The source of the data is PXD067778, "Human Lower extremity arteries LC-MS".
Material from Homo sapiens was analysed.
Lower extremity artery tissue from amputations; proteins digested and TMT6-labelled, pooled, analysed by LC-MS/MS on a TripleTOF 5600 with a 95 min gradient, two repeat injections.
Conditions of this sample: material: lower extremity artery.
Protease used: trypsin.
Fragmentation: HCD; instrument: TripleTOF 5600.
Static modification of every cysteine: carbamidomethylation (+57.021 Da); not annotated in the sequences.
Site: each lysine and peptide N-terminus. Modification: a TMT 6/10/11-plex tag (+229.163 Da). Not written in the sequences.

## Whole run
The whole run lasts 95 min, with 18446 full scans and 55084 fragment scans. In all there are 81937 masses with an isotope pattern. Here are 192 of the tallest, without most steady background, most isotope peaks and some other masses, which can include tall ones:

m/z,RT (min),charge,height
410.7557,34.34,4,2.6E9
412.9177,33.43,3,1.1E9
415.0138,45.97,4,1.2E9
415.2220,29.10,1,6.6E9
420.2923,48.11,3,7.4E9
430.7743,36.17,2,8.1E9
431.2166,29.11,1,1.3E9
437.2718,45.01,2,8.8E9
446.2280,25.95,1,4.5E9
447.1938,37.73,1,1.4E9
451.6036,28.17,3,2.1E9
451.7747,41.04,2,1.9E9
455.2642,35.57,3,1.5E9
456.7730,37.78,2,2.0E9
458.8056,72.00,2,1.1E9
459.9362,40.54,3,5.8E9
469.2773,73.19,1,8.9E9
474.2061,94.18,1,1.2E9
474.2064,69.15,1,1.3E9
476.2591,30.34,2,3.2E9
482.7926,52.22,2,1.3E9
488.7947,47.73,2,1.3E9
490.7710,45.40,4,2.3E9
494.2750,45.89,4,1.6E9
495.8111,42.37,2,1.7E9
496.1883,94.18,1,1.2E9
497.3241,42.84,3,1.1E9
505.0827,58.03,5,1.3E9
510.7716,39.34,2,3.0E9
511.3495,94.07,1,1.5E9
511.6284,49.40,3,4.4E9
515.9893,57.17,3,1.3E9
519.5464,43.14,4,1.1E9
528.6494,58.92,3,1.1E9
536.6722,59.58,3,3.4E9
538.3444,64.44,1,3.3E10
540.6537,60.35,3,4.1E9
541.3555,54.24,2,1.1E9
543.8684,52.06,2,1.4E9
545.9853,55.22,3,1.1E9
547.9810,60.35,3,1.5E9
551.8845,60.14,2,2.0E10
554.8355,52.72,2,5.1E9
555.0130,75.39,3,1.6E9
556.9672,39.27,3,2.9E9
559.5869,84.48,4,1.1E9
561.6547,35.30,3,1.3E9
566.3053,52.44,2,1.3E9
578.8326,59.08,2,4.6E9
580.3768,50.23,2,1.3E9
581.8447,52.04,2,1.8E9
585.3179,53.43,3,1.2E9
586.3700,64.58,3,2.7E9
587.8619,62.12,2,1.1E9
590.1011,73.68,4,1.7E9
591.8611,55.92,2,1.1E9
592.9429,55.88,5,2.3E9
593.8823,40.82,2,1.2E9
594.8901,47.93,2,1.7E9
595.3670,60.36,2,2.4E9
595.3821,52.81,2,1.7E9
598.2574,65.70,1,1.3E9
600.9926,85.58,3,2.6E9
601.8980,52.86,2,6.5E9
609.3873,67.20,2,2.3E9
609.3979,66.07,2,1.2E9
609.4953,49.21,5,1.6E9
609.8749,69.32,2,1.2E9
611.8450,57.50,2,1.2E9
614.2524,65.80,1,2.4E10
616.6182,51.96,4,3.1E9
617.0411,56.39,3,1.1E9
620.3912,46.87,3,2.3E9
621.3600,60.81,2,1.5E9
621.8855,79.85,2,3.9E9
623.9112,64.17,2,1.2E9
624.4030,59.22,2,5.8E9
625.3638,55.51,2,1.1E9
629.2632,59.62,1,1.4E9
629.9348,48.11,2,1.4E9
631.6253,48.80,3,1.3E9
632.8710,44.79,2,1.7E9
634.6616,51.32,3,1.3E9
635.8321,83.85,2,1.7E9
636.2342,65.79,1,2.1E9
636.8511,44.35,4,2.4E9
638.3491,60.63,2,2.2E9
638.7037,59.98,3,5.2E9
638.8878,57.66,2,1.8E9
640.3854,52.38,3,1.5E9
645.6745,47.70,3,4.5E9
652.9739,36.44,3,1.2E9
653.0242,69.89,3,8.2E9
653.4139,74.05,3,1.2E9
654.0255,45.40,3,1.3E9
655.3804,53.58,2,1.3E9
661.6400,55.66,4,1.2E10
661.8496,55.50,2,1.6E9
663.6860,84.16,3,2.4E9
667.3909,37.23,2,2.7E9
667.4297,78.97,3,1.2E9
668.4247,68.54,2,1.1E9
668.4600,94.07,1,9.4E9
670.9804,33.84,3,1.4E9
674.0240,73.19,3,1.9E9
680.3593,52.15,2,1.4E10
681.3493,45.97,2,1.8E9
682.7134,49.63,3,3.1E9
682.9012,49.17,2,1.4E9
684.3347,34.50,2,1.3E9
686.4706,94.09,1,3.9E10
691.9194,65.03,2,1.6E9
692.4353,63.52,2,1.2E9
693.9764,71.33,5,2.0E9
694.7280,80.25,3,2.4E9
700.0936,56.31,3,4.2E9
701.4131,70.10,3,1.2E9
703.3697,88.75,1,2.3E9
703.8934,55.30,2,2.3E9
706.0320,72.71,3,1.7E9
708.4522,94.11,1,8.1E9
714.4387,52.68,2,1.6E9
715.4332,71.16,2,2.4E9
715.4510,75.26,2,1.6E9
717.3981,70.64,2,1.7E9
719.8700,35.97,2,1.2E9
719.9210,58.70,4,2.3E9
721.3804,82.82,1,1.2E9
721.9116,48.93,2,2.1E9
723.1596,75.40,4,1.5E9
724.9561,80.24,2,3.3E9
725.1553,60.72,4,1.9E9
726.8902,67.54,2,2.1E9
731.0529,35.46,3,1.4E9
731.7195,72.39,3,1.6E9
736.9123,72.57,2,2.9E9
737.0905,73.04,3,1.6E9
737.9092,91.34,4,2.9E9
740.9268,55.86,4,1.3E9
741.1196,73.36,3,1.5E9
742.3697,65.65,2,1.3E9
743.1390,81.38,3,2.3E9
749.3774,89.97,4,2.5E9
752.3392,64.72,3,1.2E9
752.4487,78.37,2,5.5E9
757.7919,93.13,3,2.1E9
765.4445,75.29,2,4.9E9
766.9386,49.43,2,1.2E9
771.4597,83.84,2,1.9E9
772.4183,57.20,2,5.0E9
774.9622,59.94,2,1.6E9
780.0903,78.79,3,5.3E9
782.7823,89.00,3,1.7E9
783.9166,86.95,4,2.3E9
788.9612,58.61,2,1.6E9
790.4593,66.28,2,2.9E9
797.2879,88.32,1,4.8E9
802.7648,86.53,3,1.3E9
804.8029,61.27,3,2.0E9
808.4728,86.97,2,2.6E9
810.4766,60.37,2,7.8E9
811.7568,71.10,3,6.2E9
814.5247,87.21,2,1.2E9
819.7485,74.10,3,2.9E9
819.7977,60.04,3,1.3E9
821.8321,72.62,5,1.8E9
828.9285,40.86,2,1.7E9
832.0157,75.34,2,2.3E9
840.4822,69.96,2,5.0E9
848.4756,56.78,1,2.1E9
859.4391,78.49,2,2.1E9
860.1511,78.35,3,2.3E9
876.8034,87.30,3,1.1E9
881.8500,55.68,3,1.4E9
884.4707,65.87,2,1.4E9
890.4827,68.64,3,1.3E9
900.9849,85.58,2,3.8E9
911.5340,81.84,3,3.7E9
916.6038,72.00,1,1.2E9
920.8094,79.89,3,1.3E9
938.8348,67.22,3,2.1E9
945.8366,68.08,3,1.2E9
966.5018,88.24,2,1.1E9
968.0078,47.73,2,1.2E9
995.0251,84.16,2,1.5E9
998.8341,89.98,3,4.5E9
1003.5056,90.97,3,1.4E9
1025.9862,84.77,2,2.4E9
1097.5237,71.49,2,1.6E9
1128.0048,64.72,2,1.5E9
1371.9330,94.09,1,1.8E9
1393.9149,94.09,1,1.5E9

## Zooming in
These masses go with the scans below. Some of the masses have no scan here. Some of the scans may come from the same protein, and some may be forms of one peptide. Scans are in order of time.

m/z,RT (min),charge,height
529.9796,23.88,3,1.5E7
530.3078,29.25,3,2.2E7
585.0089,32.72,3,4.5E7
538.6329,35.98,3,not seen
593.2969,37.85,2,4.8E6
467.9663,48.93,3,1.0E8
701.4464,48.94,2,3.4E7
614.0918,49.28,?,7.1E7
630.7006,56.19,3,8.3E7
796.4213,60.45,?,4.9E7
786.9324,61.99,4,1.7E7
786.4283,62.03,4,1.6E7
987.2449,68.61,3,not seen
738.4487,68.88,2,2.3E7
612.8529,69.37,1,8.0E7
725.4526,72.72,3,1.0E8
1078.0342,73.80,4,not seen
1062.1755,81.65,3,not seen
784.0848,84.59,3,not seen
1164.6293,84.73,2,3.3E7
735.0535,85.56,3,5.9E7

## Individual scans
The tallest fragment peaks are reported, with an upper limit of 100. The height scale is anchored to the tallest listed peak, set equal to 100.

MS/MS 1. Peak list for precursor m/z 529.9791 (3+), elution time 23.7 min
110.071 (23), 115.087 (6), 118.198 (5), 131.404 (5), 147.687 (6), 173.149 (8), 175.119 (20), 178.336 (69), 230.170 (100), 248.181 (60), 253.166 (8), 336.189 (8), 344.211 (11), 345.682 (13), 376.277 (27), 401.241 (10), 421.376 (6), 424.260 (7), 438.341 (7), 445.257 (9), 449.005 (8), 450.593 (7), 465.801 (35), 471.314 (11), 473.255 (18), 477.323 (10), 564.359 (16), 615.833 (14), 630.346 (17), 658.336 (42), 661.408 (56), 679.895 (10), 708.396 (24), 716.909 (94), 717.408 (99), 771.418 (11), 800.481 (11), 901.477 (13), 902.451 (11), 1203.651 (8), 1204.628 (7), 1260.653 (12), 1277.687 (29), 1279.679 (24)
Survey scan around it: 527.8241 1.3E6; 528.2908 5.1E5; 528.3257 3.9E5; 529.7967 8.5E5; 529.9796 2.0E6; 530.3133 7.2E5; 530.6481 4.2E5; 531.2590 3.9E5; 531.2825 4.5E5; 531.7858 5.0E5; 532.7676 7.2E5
What each peak is: y1 376.277; y2 477.323; y3 564.359; y4 661.408; y6²⁺ 465.801; b1 344.211; b2 401.241; b4 658.336; b5 771.418; y5-NH3 800.481; a4 630.346; cleaved tag 230.170
Proposed sequence: NGQEIRPSTK, secure
Protein: Myosin-binding protein C, slow-type (MYBPC1, Q00872)

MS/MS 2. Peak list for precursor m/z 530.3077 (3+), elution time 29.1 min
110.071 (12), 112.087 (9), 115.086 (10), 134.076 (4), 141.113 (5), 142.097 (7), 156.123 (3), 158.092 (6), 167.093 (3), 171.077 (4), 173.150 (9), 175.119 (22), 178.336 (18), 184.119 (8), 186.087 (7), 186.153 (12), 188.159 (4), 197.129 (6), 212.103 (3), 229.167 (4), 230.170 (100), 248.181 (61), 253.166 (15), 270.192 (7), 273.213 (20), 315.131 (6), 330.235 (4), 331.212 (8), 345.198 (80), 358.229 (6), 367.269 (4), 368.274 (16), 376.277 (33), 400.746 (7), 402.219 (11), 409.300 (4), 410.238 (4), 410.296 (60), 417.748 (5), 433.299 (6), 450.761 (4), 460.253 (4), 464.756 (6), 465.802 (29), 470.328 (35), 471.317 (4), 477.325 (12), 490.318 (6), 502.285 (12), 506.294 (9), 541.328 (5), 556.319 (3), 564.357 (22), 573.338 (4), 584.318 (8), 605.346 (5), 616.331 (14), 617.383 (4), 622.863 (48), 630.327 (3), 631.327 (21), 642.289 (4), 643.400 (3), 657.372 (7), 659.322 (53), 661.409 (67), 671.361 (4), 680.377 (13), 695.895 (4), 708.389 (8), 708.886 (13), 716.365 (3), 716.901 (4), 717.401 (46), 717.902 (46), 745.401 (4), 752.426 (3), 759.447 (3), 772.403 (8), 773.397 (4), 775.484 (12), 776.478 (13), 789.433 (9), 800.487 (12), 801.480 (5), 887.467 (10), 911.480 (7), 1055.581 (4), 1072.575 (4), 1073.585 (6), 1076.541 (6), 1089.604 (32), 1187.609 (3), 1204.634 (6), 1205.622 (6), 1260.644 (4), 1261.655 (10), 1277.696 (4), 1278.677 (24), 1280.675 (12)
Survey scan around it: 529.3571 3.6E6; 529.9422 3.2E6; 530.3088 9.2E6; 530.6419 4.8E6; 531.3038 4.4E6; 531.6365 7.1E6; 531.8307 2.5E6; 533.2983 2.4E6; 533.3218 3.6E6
Compared with scan 1, the neutral mass is about 0.99 Da heavier. The peaks in common include that scan's y1, y2, y3, y4 and y6²⁺. Moved by the same mass: scan 1's b1 to 345.198, b2 to 402.219, b4 to 659.322, b5 to 772.403.
What each peak is: y1 376.277; y2 477.325; y3 564.357; y4 661.409; y4²⁺ 331.212; y6²⁺ 465.802; y9²⁺ 622.863; b1 345.198; b2 402.219; b4 659.322; b5 772.403; b6²⁺ 464.756; y4-H2O 643.400; y5-NH3 800.487; y5-NH3²⁺ 400.746; b4-NH3 642.289; b6-NH3 911.480; a3 502.285; a4 631.327; GQE internal 315.131; imm(R-NH3) 112.087; cleaved tag 230.170
Proposed sequence: N[+0.9840]GQEIRPSTK, secure
Protein: Myosin-binding protein C, slow-type (MYBPC1, Q00872)

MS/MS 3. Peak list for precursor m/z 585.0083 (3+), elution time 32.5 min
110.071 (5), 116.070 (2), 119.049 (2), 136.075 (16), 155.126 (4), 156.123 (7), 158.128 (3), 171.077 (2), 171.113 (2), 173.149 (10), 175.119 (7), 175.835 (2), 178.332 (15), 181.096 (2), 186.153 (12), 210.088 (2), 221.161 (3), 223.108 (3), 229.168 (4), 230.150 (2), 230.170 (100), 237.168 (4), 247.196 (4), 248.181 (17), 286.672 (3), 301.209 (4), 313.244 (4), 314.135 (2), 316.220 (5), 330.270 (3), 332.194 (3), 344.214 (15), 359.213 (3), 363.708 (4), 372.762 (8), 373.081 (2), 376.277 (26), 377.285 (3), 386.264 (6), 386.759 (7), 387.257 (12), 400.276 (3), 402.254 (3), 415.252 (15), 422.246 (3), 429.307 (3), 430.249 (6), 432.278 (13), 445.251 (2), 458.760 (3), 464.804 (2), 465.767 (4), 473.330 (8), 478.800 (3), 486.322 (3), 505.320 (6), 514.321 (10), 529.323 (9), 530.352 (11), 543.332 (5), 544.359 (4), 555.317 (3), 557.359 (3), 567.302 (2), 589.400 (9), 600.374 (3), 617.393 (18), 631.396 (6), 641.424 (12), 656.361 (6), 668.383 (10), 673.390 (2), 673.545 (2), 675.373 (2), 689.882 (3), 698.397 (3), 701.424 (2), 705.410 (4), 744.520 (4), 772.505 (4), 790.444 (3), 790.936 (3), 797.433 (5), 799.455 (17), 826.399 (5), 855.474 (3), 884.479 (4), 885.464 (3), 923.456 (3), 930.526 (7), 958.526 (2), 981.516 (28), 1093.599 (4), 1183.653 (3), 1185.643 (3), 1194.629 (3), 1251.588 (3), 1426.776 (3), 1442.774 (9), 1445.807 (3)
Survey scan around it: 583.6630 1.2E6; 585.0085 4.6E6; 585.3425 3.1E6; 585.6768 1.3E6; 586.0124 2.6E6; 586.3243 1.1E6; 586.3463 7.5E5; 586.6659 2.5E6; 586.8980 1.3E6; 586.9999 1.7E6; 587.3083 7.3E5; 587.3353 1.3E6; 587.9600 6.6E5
What each peak is: y1 376.277; y2 505.320; y3 668.383; y4 797.433; y6 981.516; y8²⁺ 705.410; b1 344.214; b2 415.252; b3 772.505; b3²⁺ 386.759; b5²⁺ 478.800; b6²⁺ 543.332; a1 316.220; a2 387.257; a3 744.520; PSE internal 314.135; imm(Y) 136.075; cleaved tag 230.170
Proposed sequence: NAKPSEYEK, secure
Protein: Myosin-binding protein C, slow-type (MYBPC1, Q00872)

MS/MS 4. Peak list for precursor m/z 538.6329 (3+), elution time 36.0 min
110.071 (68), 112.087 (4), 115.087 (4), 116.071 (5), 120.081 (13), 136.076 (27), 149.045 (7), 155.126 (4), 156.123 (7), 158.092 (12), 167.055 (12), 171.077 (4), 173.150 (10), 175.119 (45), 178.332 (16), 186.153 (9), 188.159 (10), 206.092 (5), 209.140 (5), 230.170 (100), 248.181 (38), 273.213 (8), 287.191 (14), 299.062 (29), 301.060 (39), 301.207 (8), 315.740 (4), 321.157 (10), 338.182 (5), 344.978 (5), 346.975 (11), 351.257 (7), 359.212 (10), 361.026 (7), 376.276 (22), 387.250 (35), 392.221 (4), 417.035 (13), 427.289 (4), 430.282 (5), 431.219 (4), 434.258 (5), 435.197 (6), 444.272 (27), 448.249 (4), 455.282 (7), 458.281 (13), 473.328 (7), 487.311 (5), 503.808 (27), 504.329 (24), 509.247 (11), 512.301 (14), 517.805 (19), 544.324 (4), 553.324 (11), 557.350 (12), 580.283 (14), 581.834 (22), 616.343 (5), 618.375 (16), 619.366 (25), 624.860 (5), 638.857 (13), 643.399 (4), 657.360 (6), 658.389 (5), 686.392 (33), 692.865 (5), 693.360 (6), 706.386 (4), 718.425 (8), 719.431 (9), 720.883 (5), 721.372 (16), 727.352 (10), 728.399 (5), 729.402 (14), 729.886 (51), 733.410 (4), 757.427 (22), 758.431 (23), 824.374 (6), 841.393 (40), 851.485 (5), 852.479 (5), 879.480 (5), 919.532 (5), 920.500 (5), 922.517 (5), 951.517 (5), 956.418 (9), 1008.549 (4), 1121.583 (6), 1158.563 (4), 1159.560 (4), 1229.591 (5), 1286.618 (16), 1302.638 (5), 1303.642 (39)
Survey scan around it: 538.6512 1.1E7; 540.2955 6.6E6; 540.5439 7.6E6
What each peak is: y1 175.119; y2 338.182; y4 509.247; y5 580.283; y6 727.352; y7 841.393; y8 956.418; b1 301.207; b3²⁺ 387.250; b4²⁺ 444.272; b5²⁺ 517.805; b6²⁺ 553.324; b7²⁺ 581.834; b8²⁺ 638.857; y1-NH3 158.092; y2-NH3 321.157; y3-NH3 435.197; y7-NH3 824.374; b6-H2O²⁺ 544.324; a1 273.213; imm(R-NH3) 112.087; imm(F) 120.081; imm(Y) 136.076; cleaved tag 230.170
Proposed sequence: AKDNFAGNYR, secure
Protein: Myosin-binding protein C, slow-type (MYBPC1, Q00872)
Another precursor seems to contribute: EVVEAHVDQK (3+, m/z 537.98): y1 376.276; b2 458.281; b3 557.350; y3 619.366; b4 686.392; y4 718.425; b5 757.427

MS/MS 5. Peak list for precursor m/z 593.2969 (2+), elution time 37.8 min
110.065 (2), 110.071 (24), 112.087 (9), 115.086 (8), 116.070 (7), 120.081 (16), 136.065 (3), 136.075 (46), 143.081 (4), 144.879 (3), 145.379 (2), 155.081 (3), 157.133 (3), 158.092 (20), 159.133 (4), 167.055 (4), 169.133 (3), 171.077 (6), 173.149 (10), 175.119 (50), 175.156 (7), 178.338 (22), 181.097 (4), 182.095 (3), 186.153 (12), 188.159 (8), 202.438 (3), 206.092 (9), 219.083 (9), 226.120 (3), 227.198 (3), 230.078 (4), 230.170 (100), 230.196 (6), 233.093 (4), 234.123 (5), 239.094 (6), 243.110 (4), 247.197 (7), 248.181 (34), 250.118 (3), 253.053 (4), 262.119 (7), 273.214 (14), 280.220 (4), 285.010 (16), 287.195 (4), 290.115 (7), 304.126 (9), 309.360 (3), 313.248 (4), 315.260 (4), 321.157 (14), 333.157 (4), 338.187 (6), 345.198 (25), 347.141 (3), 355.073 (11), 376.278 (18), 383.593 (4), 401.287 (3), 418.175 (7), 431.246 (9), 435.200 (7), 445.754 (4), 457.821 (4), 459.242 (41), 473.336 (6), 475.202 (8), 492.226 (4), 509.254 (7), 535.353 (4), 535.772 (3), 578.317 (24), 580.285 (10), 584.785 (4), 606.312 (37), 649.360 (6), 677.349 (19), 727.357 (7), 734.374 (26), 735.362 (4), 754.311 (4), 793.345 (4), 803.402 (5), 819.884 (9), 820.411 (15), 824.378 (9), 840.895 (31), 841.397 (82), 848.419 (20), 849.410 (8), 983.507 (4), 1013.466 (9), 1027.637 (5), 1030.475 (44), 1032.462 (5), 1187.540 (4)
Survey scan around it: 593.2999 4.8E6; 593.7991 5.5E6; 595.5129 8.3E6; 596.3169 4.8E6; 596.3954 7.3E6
Against scan 4, this peptide measures about 428.30 Da lighter. Shared peaks include scan 4's y1, y2, y4, y5, y6 and y7.
What each peak is: y1 175.119; y2 338.187; y4 509.254; y5 580.285; y6 727.357; y7 841.397; b1 345.198; b2 459.242; b3 606.312; b4 677.349; b5 734.374; b6 848.419; y1-NH3 158.092; y2-NH3 321.157; y3-NH3 435.200; y4-NH3 492.226; y7-NH3 824.378; a2 431.246; a3 578.317; prec-NH3²⁺ 584.785; NF-CO internal 234.123; AGN internal 243.110; NF internal 262.119; NFA internal 333.157; imm(R-NH3) 112.087; imm(F) 120.081; imm(Y) 136.075; cleaved tag 230.170
Proposed sequence: DNFAGNYR, secure
Protein: Myosin-binding protein C, slow-type (MYBPC1, Q00872)

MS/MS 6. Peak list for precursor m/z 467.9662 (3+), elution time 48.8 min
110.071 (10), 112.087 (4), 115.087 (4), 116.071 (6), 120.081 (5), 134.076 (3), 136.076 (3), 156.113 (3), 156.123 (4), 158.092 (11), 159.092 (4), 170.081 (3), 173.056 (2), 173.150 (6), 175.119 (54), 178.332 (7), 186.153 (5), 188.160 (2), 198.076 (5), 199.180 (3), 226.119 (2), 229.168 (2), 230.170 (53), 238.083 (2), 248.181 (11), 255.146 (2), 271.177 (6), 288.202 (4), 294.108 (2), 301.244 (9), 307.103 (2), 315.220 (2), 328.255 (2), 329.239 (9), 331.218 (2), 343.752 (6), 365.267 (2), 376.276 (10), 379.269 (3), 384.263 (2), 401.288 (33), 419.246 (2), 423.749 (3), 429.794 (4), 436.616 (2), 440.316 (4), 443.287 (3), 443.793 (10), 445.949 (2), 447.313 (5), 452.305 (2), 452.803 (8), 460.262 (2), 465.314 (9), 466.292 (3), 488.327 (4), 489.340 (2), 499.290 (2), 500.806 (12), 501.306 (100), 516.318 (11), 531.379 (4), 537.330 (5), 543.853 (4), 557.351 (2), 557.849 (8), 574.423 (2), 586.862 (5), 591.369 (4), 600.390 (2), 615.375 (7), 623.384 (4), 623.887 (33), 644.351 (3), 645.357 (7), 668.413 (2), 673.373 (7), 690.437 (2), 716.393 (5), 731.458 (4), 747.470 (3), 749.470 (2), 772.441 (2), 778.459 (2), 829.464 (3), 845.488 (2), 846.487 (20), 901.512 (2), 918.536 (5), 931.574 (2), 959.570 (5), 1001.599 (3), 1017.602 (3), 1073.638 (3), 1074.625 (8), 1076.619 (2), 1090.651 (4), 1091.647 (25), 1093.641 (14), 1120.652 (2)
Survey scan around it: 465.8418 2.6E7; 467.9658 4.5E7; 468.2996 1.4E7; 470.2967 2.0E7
What each peak is: y1 175.119; y2 288.202; y3 401.288; y4 516.318; y5 645.357; y6 716.393; y7²⁺ 537.330; b1 329.239; b2²⁺ 343.752; b3²⁺ 379.269; b4²⁺ 443.793; b5 1001.599; b5²⁺ 501.306; b6²⁺ 557.849; y1-NH3 158.092; y2-NH3 271.177; y3-NH3 384.263; y4-NH3 499.290; a1 301.244; KAED internal 673.373; imm(R-NH3) 112.087; cleaved tag 230.170
Proposed sequence: VKAEDLLR, secure
Protein: Myosin-binding protein C, slow-type (MYBPC1, Q00872)

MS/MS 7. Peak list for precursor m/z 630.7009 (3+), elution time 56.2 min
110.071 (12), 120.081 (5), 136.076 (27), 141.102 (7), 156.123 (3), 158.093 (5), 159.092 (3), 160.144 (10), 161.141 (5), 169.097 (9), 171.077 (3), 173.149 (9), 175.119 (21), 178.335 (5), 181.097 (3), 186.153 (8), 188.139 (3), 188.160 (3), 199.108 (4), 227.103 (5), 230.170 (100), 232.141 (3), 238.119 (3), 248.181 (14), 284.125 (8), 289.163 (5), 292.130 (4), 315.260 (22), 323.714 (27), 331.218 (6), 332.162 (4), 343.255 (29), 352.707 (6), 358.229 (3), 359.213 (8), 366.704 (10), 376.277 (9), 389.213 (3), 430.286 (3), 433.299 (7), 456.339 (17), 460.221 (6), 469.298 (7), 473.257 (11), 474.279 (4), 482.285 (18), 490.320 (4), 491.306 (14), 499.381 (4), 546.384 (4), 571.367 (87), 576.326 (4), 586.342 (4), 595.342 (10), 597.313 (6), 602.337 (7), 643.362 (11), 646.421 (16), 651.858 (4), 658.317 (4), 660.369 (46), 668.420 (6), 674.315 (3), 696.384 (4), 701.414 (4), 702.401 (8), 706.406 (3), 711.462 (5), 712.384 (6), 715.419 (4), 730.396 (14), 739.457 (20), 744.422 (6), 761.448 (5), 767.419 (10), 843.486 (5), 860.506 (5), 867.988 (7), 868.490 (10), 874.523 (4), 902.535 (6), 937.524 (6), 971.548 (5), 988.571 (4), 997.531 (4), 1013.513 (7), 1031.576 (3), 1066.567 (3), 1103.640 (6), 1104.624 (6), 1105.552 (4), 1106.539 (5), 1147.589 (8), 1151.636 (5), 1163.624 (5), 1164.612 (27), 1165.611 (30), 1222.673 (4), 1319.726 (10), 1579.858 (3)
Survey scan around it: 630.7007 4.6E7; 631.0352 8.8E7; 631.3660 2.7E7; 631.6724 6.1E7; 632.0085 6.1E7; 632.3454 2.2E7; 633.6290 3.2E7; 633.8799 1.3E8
What each peak is: y1 175.119; y2 232.141; y3 289.163; y4 646.421; y4²⁺ 323.714; y5 761.448; y7 988.571; y8 1151.636; y8²⁺ 576.326; y9 1222.673; y10 1319.726; y10²⁺ 660.369; b1 343.255; b2 456.339; b3 571.367; b4 668.420; b5 739.457; y1-NH3 158.093; y5-NH3 744.422; y6-NH3 843.486; y7-NH3 971.548; y10-NH3²⁺ 651.858; a1 315.260; a5 711.462; DPA internal 284.125; PAY internal 332.162; PAYQ internal 460.221; PAYQVD internal 674.315; imm(Y) 136.076; cleaved tag 230.170
Proposed sequence: ILDPAYQVDKGGR, secure
Protein: Myosin-binding protein C, slow-type (MYBPC1, Q00872)

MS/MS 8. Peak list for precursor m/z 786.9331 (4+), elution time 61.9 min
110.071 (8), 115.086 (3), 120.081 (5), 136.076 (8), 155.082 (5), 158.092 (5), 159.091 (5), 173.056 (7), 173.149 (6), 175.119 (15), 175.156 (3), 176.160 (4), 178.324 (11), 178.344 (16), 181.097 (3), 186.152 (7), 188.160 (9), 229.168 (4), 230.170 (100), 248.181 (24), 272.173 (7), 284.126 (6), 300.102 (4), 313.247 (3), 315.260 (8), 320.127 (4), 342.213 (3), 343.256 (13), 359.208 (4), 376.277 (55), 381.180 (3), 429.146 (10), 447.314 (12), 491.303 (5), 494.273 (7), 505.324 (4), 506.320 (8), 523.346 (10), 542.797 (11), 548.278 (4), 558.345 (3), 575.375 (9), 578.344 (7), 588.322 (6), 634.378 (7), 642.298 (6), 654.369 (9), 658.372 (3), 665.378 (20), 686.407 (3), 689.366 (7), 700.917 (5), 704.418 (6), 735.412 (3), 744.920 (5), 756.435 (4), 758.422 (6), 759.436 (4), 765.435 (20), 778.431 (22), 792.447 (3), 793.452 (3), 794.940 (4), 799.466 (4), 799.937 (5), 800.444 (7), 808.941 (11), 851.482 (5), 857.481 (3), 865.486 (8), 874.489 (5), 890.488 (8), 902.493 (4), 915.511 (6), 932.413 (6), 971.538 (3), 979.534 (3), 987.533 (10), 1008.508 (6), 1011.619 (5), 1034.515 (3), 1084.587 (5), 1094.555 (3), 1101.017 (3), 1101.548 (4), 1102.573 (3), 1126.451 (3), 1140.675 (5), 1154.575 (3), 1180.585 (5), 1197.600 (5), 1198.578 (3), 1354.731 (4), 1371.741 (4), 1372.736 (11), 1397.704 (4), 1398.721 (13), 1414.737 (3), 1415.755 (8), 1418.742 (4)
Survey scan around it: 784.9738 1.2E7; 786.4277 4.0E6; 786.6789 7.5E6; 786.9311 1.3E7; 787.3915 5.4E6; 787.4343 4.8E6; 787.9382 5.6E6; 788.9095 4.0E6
What each peak is: y1 376.277; y2 447.314; y3 575.375; y4 704.418; y6 890.488; y7 987.533; y7²⁺ 494.273; y8 1084.587; y8²⁺ 542.797; b1 359.208; b4 588.322; b5 689.366; b9²⁺ 665.378; b10²⁺ 758.422; b11²⁺ 808.941; b12²⁺ 865.486; b14²⁺ 979.534; y3-NH3 558.345; y4-H2O 686.407; b11-H2O²⁺ 799.937; PGE internal 284.126; PPGE internal 381.180; imm(W) 159.091; cleaved tag 230.170; b11-H2O²⁺ M+1 800.444
Proposed sequence: EAGTTPAKDWTLVETPPGEEQAK with an M+2 precursor, secure
Protein: Myosin-binding protein C, slow-type (MYBPC1, Q00872)

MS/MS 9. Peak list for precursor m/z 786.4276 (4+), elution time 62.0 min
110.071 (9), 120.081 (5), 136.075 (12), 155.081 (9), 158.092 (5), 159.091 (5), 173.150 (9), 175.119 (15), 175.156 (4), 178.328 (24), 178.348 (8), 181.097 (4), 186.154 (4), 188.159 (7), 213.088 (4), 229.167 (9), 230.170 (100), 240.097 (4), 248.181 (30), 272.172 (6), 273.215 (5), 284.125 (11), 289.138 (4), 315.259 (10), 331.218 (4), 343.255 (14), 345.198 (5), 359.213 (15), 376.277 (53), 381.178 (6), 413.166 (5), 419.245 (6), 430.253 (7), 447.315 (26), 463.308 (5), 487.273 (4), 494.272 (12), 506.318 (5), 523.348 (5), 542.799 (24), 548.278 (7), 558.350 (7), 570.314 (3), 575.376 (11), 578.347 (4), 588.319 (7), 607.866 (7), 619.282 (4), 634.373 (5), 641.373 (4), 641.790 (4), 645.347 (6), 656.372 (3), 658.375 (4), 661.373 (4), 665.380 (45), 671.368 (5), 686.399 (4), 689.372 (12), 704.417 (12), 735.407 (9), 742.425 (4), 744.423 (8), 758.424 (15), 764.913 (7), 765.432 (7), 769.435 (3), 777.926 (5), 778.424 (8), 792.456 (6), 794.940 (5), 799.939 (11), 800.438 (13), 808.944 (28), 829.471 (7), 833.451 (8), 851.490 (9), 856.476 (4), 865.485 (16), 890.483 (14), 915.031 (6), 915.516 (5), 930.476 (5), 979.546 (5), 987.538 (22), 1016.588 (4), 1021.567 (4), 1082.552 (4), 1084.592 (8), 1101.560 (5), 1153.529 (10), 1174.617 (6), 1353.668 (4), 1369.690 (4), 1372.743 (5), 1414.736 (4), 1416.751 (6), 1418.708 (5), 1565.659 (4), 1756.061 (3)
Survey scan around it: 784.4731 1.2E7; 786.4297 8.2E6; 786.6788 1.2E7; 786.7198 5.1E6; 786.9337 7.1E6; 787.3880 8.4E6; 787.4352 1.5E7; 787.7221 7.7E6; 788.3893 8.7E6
What each peak is: y1 376.277; y2 447.315; y3 575.376; y4 704.417; y6 890.483; y7 987.538; y7²⁺ 494.272; y8 1084.592; y8²⁺ 542.799; b1 359.213; b2 430.253; b3 487.273; b4 588.319; b5 689.372; b8²⁺ 607.866; b9²⁺ 665.380; b10²⁺ 758.424; b11²⁺ 808.944; b12²⁺ 865.485; b14²⁺ 979.546; y3-NH3 558.350; b4-H2O 570.314; b5-H2O 671.368; b9-H2O²⁺ 656.372; b11-H2O²⁺ 799.939; b11-NH3²⁺ 800.438; b12-H2O²⁺ 856.476; a1 331.218; a5 661.373; PG internal 155.081; PGE internal 284.125; PPGE internal 381.178; PGEE internal 413.166; imm(W) 159.091; cleaved tag 230.170
Proposed sequence: EAGTTPAKDWTLVETPPGEEQAK, secure
Protein: Myosin-binding protein C, slow-type (MYBPC1, Q00872)

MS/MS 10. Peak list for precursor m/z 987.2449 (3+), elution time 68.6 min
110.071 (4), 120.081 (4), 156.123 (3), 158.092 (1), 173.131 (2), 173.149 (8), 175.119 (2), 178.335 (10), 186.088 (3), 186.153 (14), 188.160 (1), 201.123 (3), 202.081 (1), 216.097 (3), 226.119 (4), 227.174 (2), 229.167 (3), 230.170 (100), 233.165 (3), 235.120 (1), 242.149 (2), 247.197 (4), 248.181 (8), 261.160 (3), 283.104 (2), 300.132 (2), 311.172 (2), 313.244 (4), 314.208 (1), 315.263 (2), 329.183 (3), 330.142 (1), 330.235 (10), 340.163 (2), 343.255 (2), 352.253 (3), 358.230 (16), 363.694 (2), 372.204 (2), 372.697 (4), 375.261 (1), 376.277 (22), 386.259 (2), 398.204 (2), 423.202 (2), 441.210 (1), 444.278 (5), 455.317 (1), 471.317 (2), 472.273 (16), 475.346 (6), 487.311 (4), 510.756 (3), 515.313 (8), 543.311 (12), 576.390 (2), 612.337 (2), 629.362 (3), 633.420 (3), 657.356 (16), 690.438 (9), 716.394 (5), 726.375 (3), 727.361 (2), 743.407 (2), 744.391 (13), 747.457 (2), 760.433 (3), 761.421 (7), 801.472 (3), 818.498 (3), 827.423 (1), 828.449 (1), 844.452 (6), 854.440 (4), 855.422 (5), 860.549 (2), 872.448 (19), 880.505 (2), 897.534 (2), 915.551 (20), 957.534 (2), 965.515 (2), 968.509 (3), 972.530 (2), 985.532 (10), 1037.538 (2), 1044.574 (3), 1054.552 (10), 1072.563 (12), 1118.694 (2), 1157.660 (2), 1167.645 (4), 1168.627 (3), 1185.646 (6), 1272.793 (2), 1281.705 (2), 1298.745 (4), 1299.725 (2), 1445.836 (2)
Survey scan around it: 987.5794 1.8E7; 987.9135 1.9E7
What each peak is: y1 376.277; y2 475.346; y3 576.390; y4 633.420; y5 690.438; y6 818.498; y7 915.551; b1 358.230; b2 472.273; b3 543.311; b4 657.356; b5 744.391; b6 872.448; b7 985.532; b8 1072.563; b9 1185.646; b10 1298.745; y6-NH3 801.472; y7-H2O 897.534; b5-H2O 726.375; b5-NH3 727.361; b6-H2O 854.440; b6-NH3 855.422; b7-NH3 968.509; b8-H2O 1054.552; b9-H2O 1167.645; b9-NH3 1168.627; b10-NH3 1281.705; a1 330.235; a2 444.278; a3 515.313; a4 629.362; a5 716.394; a6 844.452; a7 957.534; a8 1044.574; a9 1157.660; NA-CO internal 158.092; LS-CO internal 173.131; NA internal 186.088; LS internal 201.123; NS internal 202.081; SQ internal 216.097; PQ internal 226.119; LF-CO internal 233.165; QL internal 242.149; LF internal 261.160; NAN internal 300.132; SQL-H2O internal 311.172; LSI internal 314.208; SQL internal 329.183; NSQ internal 330.142; PQGG internal 340.163; PQGGT internal 441.210; KP internal 455.317; EK internal 487.311; imm(F) 120.081; cleaved tag 230.170
Proposed sequence: QNANSQLSILFIEKPQGGTVK, secure
Protein: Myosin-binding protein C, slow-type (MYBPC1, Q00872)

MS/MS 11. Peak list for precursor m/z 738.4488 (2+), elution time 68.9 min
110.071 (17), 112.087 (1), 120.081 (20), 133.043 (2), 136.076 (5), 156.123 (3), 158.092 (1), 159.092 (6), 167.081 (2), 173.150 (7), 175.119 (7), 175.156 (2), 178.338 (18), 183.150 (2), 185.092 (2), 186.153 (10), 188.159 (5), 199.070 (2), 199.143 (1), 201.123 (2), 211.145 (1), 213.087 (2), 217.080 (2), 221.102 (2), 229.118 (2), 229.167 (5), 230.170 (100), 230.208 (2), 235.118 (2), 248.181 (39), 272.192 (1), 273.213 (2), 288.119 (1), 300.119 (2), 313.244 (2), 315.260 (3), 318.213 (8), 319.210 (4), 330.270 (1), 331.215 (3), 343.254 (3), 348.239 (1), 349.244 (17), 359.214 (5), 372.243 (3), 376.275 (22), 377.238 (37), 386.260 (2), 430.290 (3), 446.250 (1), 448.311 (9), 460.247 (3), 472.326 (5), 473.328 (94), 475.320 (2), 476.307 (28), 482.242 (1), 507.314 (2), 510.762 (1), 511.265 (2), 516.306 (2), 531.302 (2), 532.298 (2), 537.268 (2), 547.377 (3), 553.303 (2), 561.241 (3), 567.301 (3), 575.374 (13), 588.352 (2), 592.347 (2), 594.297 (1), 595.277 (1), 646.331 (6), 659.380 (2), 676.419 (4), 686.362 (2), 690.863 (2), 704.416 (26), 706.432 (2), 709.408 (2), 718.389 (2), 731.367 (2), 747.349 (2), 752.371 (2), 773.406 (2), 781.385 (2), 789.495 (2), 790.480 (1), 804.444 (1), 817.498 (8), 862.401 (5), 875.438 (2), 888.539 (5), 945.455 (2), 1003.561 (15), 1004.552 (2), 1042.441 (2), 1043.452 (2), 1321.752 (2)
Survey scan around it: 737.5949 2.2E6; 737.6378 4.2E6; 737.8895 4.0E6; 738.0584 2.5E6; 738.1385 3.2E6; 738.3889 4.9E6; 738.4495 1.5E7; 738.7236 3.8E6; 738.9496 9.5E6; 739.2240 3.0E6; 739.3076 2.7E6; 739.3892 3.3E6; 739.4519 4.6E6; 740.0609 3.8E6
What each peak is: y1 376.275; y2 473.328; y3 588.352; b1 377.238; b2 476.307; b3 575.374; b4 704.416; b5 817.498; b6 888.539; b7 1003.561; a1 349.244; a2 448.311; a3 547.377; a4 676.419; DP-CO internal 185.092; VV internal 199.143; VE-CO internal 201.123; DP internal 213.087; VE internal 229.118; imm(F) 120.081; cleaved tag 230.170
Proposed sequence: FVVELADPK, secure
Protein: Myosin-binding protein C, slow-type (MYBPC1, Q00872)

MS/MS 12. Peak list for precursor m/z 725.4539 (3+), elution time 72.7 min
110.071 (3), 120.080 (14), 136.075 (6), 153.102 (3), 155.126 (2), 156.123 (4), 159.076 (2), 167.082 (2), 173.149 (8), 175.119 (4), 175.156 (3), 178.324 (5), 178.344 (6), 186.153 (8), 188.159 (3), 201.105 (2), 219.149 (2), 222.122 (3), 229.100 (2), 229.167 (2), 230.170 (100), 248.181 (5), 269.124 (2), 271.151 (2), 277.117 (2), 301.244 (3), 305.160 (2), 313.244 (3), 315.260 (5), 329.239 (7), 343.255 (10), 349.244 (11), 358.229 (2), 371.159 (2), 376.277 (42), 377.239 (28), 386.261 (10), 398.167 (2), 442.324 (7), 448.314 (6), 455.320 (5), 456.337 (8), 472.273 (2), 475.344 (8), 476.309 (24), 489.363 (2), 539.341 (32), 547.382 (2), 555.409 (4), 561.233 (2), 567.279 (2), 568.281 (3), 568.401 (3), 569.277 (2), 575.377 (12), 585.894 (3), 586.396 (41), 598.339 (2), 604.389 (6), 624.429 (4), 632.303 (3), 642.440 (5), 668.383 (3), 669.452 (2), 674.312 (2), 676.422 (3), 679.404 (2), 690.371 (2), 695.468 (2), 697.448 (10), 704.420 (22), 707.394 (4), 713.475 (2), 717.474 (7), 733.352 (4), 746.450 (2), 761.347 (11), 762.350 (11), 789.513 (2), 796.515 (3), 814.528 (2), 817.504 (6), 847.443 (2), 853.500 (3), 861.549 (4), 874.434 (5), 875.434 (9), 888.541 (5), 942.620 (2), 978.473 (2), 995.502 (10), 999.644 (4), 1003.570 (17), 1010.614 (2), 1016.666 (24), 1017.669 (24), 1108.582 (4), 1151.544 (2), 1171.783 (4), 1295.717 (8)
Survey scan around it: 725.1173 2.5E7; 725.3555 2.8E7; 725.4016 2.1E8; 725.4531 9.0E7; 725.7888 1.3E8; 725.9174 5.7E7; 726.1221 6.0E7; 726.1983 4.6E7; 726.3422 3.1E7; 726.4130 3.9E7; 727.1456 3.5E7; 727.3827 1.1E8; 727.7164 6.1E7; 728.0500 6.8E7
Against scan 11, this peptide measures about 698.46 Da heavier. Recurring here: scan 11's b1, b2, b3, b4, b5, b6, b7 and y1. Shifted by that mass: scan 11's y2 to 1171.783 (y6 here).
What each peak is: y1 376.277; y2 475.344; y3 604.389; y4 717.474; y6 1171.783; y6²⁺ 586.396; b1 377.239; b2 476.309; b3 575.377; b4 704.420; b5 817.504; b6 888.541; b7 1003.570; a1 349.244; a2 448.314; a3 547.382; a4 676.422; a5 789.513; PKL internal 568.401; PKLE internal 697.448; PKLEV internal 796.515; imm(F) 120.080; cleaved tag 230.170
Proposed sequence: FVVELADPKLEVK, secure
Protein: Myosin-binding protein C, slow-type (MYBPC1, Q00872)

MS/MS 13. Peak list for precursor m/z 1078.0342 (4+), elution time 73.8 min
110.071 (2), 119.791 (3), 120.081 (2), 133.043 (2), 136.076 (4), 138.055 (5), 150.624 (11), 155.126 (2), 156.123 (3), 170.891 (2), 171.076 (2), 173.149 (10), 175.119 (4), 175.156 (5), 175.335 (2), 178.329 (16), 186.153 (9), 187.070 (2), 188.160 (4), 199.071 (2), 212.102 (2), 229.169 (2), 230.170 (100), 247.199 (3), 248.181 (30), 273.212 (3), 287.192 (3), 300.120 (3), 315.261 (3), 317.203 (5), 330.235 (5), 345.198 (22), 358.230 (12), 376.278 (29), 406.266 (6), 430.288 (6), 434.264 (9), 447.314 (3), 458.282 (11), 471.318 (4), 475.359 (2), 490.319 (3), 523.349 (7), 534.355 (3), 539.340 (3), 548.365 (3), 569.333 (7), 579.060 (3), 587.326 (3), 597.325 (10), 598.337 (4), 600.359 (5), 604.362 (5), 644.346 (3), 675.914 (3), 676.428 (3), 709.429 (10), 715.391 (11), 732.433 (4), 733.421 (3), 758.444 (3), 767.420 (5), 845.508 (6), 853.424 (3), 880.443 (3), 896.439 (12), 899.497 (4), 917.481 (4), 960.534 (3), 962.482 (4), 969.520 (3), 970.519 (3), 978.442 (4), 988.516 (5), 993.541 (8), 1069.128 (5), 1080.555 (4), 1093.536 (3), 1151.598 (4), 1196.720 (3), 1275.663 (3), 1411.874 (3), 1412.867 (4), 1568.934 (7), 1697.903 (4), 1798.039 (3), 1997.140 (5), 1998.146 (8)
What each peak is: y1 376.278; y2 523.349; y3 709.429; y7²⁺ 675.914; y8²⁺ 733.421; b1 358.230; b2 471.318; b3 600.359; b4 715.391; b6 917.481; b7 988.516; b8 1151.598; b7-H2O 970.519; a1 330.235; imm(F) 120.081; imm(C(cam)) 133.043; imm(Y) 136.076; cleaved tag 230.170
Proposed sequence: QLEDTTAYCGERVELECEVSEDDANVKWFK with an M+1 precursor, probable
Protein: Myosin-binding protein C, slow-type (MYBPC1, Q00872)

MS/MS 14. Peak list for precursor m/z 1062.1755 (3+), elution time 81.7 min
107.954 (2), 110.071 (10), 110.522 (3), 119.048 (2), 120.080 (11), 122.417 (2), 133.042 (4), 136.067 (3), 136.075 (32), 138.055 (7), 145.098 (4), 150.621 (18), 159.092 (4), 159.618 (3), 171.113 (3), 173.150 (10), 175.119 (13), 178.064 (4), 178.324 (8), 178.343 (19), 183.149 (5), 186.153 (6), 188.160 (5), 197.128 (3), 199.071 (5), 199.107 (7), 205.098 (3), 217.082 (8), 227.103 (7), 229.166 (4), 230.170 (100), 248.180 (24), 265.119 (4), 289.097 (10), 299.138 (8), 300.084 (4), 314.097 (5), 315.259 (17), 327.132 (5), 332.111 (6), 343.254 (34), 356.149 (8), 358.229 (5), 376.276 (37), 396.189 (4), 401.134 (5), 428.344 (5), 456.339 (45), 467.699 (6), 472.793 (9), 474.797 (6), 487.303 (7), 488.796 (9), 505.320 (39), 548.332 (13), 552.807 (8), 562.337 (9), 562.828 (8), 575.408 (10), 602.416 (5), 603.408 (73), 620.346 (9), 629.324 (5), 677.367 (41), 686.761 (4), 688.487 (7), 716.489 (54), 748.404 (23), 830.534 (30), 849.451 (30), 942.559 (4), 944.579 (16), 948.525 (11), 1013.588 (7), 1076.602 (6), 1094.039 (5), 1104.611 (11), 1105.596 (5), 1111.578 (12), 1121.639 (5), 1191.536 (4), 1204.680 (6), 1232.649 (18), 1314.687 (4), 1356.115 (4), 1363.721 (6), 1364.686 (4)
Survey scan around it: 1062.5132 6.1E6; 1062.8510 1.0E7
What each peak is: y1 376.276; y2 505.320; y3 620.346; y4 677.367; y5 748.404; y6 849.451; y7 948.525; y8 1111.578; b1 343.254; b2 456.339; b3 603.408; b4 716.489; b5 830.534; b6 944.579; b7 1104.611; y2-H2O 487.303; a1 315.259; a2 428.344; a3 575.408; TD-H2O internal 199.071; TD internal 217.082; CQ internal 289.097; YY-CO internal 299.138; TDD-H2O internal 314.097; YY internal 327.132; TDD internal 332.111; imm(F) 120.080; imm(C(cam)) 133.042; imm(Y) 136.075; cleaved tag 230.170
Proposed sequence: ILFINNCQMTDDSEYYVTAGDEK, secure
Protein: Myosin-binding protein C, slow-type (MYBPC1, Q00872)

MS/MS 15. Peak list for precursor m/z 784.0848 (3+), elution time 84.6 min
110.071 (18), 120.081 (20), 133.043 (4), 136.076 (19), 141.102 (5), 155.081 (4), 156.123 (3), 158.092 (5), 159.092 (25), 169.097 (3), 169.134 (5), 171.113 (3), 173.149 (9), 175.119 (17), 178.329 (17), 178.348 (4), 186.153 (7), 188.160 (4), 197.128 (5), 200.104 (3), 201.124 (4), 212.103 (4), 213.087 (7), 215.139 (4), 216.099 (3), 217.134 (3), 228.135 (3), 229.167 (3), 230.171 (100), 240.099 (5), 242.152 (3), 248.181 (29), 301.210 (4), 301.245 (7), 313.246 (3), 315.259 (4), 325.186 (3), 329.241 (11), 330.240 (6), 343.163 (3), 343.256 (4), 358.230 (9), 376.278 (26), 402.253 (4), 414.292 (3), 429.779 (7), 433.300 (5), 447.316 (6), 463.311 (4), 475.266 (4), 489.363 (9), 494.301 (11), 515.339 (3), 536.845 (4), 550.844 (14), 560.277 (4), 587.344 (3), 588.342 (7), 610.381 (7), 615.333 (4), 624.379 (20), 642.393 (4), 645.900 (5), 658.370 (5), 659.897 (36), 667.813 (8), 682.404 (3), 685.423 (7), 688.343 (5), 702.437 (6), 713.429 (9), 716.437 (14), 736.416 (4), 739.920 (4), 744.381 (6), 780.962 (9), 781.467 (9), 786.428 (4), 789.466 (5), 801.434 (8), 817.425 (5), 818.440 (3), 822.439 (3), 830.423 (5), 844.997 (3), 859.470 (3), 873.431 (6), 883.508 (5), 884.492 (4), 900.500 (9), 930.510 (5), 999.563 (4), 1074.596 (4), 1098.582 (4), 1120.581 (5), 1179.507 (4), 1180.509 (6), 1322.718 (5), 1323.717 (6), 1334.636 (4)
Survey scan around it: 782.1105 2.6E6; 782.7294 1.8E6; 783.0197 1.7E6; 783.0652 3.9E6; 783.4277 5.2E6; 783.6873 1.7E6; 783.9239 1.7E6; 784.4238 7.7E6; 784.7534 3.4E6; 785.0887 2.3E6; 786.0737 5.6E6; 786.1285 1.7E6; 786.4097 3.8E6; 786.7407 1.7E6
What each peak is: y1 376.278; y2 489.363; b1 358.230; b3 615.333; b4 744.381; a1 330.240; a3 587.344; imm(W) 159.092; cleaved tag 230.171
Proposed sequence: QQEEEPQVDVWELLK and a sodium ion in place of a proton (+21.982 Da), position not fixed by the fragments, outside chance
Protein: Myosin-binding protein C, slow-type (MYBPC1, Q00872), if the peptide is right

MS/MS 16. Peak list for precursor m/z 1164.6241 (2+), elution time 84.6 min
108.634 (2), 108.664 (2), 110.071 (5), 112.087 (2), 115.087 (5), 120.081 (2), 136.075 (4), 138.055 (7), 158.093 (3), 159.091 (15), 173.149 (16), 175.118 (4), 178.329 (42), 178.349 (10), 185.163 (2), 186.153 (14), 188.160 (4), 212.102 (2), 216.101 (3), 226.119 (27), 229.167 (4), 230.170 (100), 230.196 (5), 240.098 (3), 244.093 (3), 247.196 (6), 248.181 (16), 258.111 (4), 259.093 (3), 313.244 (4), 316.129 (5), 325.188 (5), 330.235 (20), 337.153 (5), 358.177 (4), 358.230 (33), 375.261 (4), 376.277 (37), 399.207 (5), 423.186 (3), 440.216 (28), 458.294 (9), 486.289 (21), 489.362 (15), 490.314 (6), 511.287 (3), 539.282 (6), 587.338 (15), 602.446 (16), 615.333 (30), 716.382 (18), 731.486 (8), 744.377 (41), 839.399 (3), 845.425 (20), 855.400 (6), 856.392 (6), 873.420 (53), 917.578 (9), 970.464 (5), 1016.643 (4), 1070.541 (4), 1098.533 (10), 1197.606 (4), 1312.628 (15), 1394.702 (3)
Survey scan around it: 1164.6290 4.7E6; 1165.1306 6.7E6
What each peak is: y1 376.277; y2 489.362; y3 602.446; y4 731.486; y5 917.578; y6 1016.643; b1 358.230; b2 486.289; b3 615.333; b4 744.377; b5 873.420; b6 970.464; b7 1098.533; b8 1197.606; b9 1312.628; b5-NH3 856.392; a1 330.235; a2 458.294; a3 587.338; a4 716.382; a5 845.425; a7 1070.541; PQ internal 226.119; QE-H2O internal 240.098; QE internal 258.111; EE internal 259.093; WE internal 316.129; PQV internal 325.188; PQVD internal 440.216; PQVDV internal 539.282; imm(W) 159.091; cleaved tag 230.170
Proposed sequence: QQEEEPQVDVWELLK, secure
Protein: Myosin-binding protein C, slow-type (MYBPC1, Q00872)

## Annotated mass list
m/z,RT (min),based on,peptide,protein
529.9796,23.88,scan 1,NGQEIRPSTK,MYBPC1
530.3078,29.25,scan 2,N[+0.9840]GQEIRPSTK,MYBPC1
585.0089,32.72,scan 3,NAKPSEYEK,MYBPC1
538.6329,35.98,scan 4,AKDNFAGNYR,MYBPC1
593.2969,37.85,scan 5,DNFAGNYR,MYBPC1
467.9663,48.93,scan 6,VKAEDLLR,MYBPC1
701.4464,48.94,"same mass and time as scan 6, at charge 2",VKAEDLLR,MYBPC1
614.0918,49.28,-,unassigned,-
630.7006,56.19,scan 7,ILDPAYQVDKGGR,MYBPC1
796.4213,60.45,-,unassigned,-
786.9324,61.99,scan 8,EAGTTPAKDWTLVETPPGEEQAK with an M+2 precursor,MYBPC1
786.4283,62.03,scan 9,EAGTTPAKDWTLVETPPGEEQAK,MYBPC1
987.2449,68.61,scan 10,QNANSQLSILFIEKPQGGTVK,MYBPC1
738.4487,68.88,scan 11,FVVELADPK,MYBPC1
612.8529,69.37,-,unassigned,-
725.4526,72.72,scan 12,FVVELADPKLEVK,MYBPC1
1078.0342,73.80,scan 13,QLEDTTAYCGERVELECEVSEDDANVKWFK with an M+1 precursor,MYBPC1
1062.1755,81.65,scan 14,ILFINNCQMTDDSEYYVTAGDEK,MYBPC1
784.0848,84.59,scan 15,"QQEEEPQVDVWELLK, carrying a sodium ion in place of a proton (+21.982 Da) at an undetermined site (only a guess)","MYBPC1, if the peptide is right"
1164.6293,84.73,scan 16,QQEEEPQVDVWELLK,MYBPC1
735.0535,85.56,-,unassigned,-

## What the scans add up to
- Scans 1, 2, 3, 4, 5, 6, 7, 8, 9, 10, 11, 12, 13, 14 and 16: 13 peptides of Myosin-binding protein C, slow-type (MYBPC1, Q00872). These scans cover residues 27-70, 81-88, 132-141, 201-224, 257-269, 272-284, 288-297, 308-330 and 347-376 of its 1141 residues. Scan 15 may belong here too.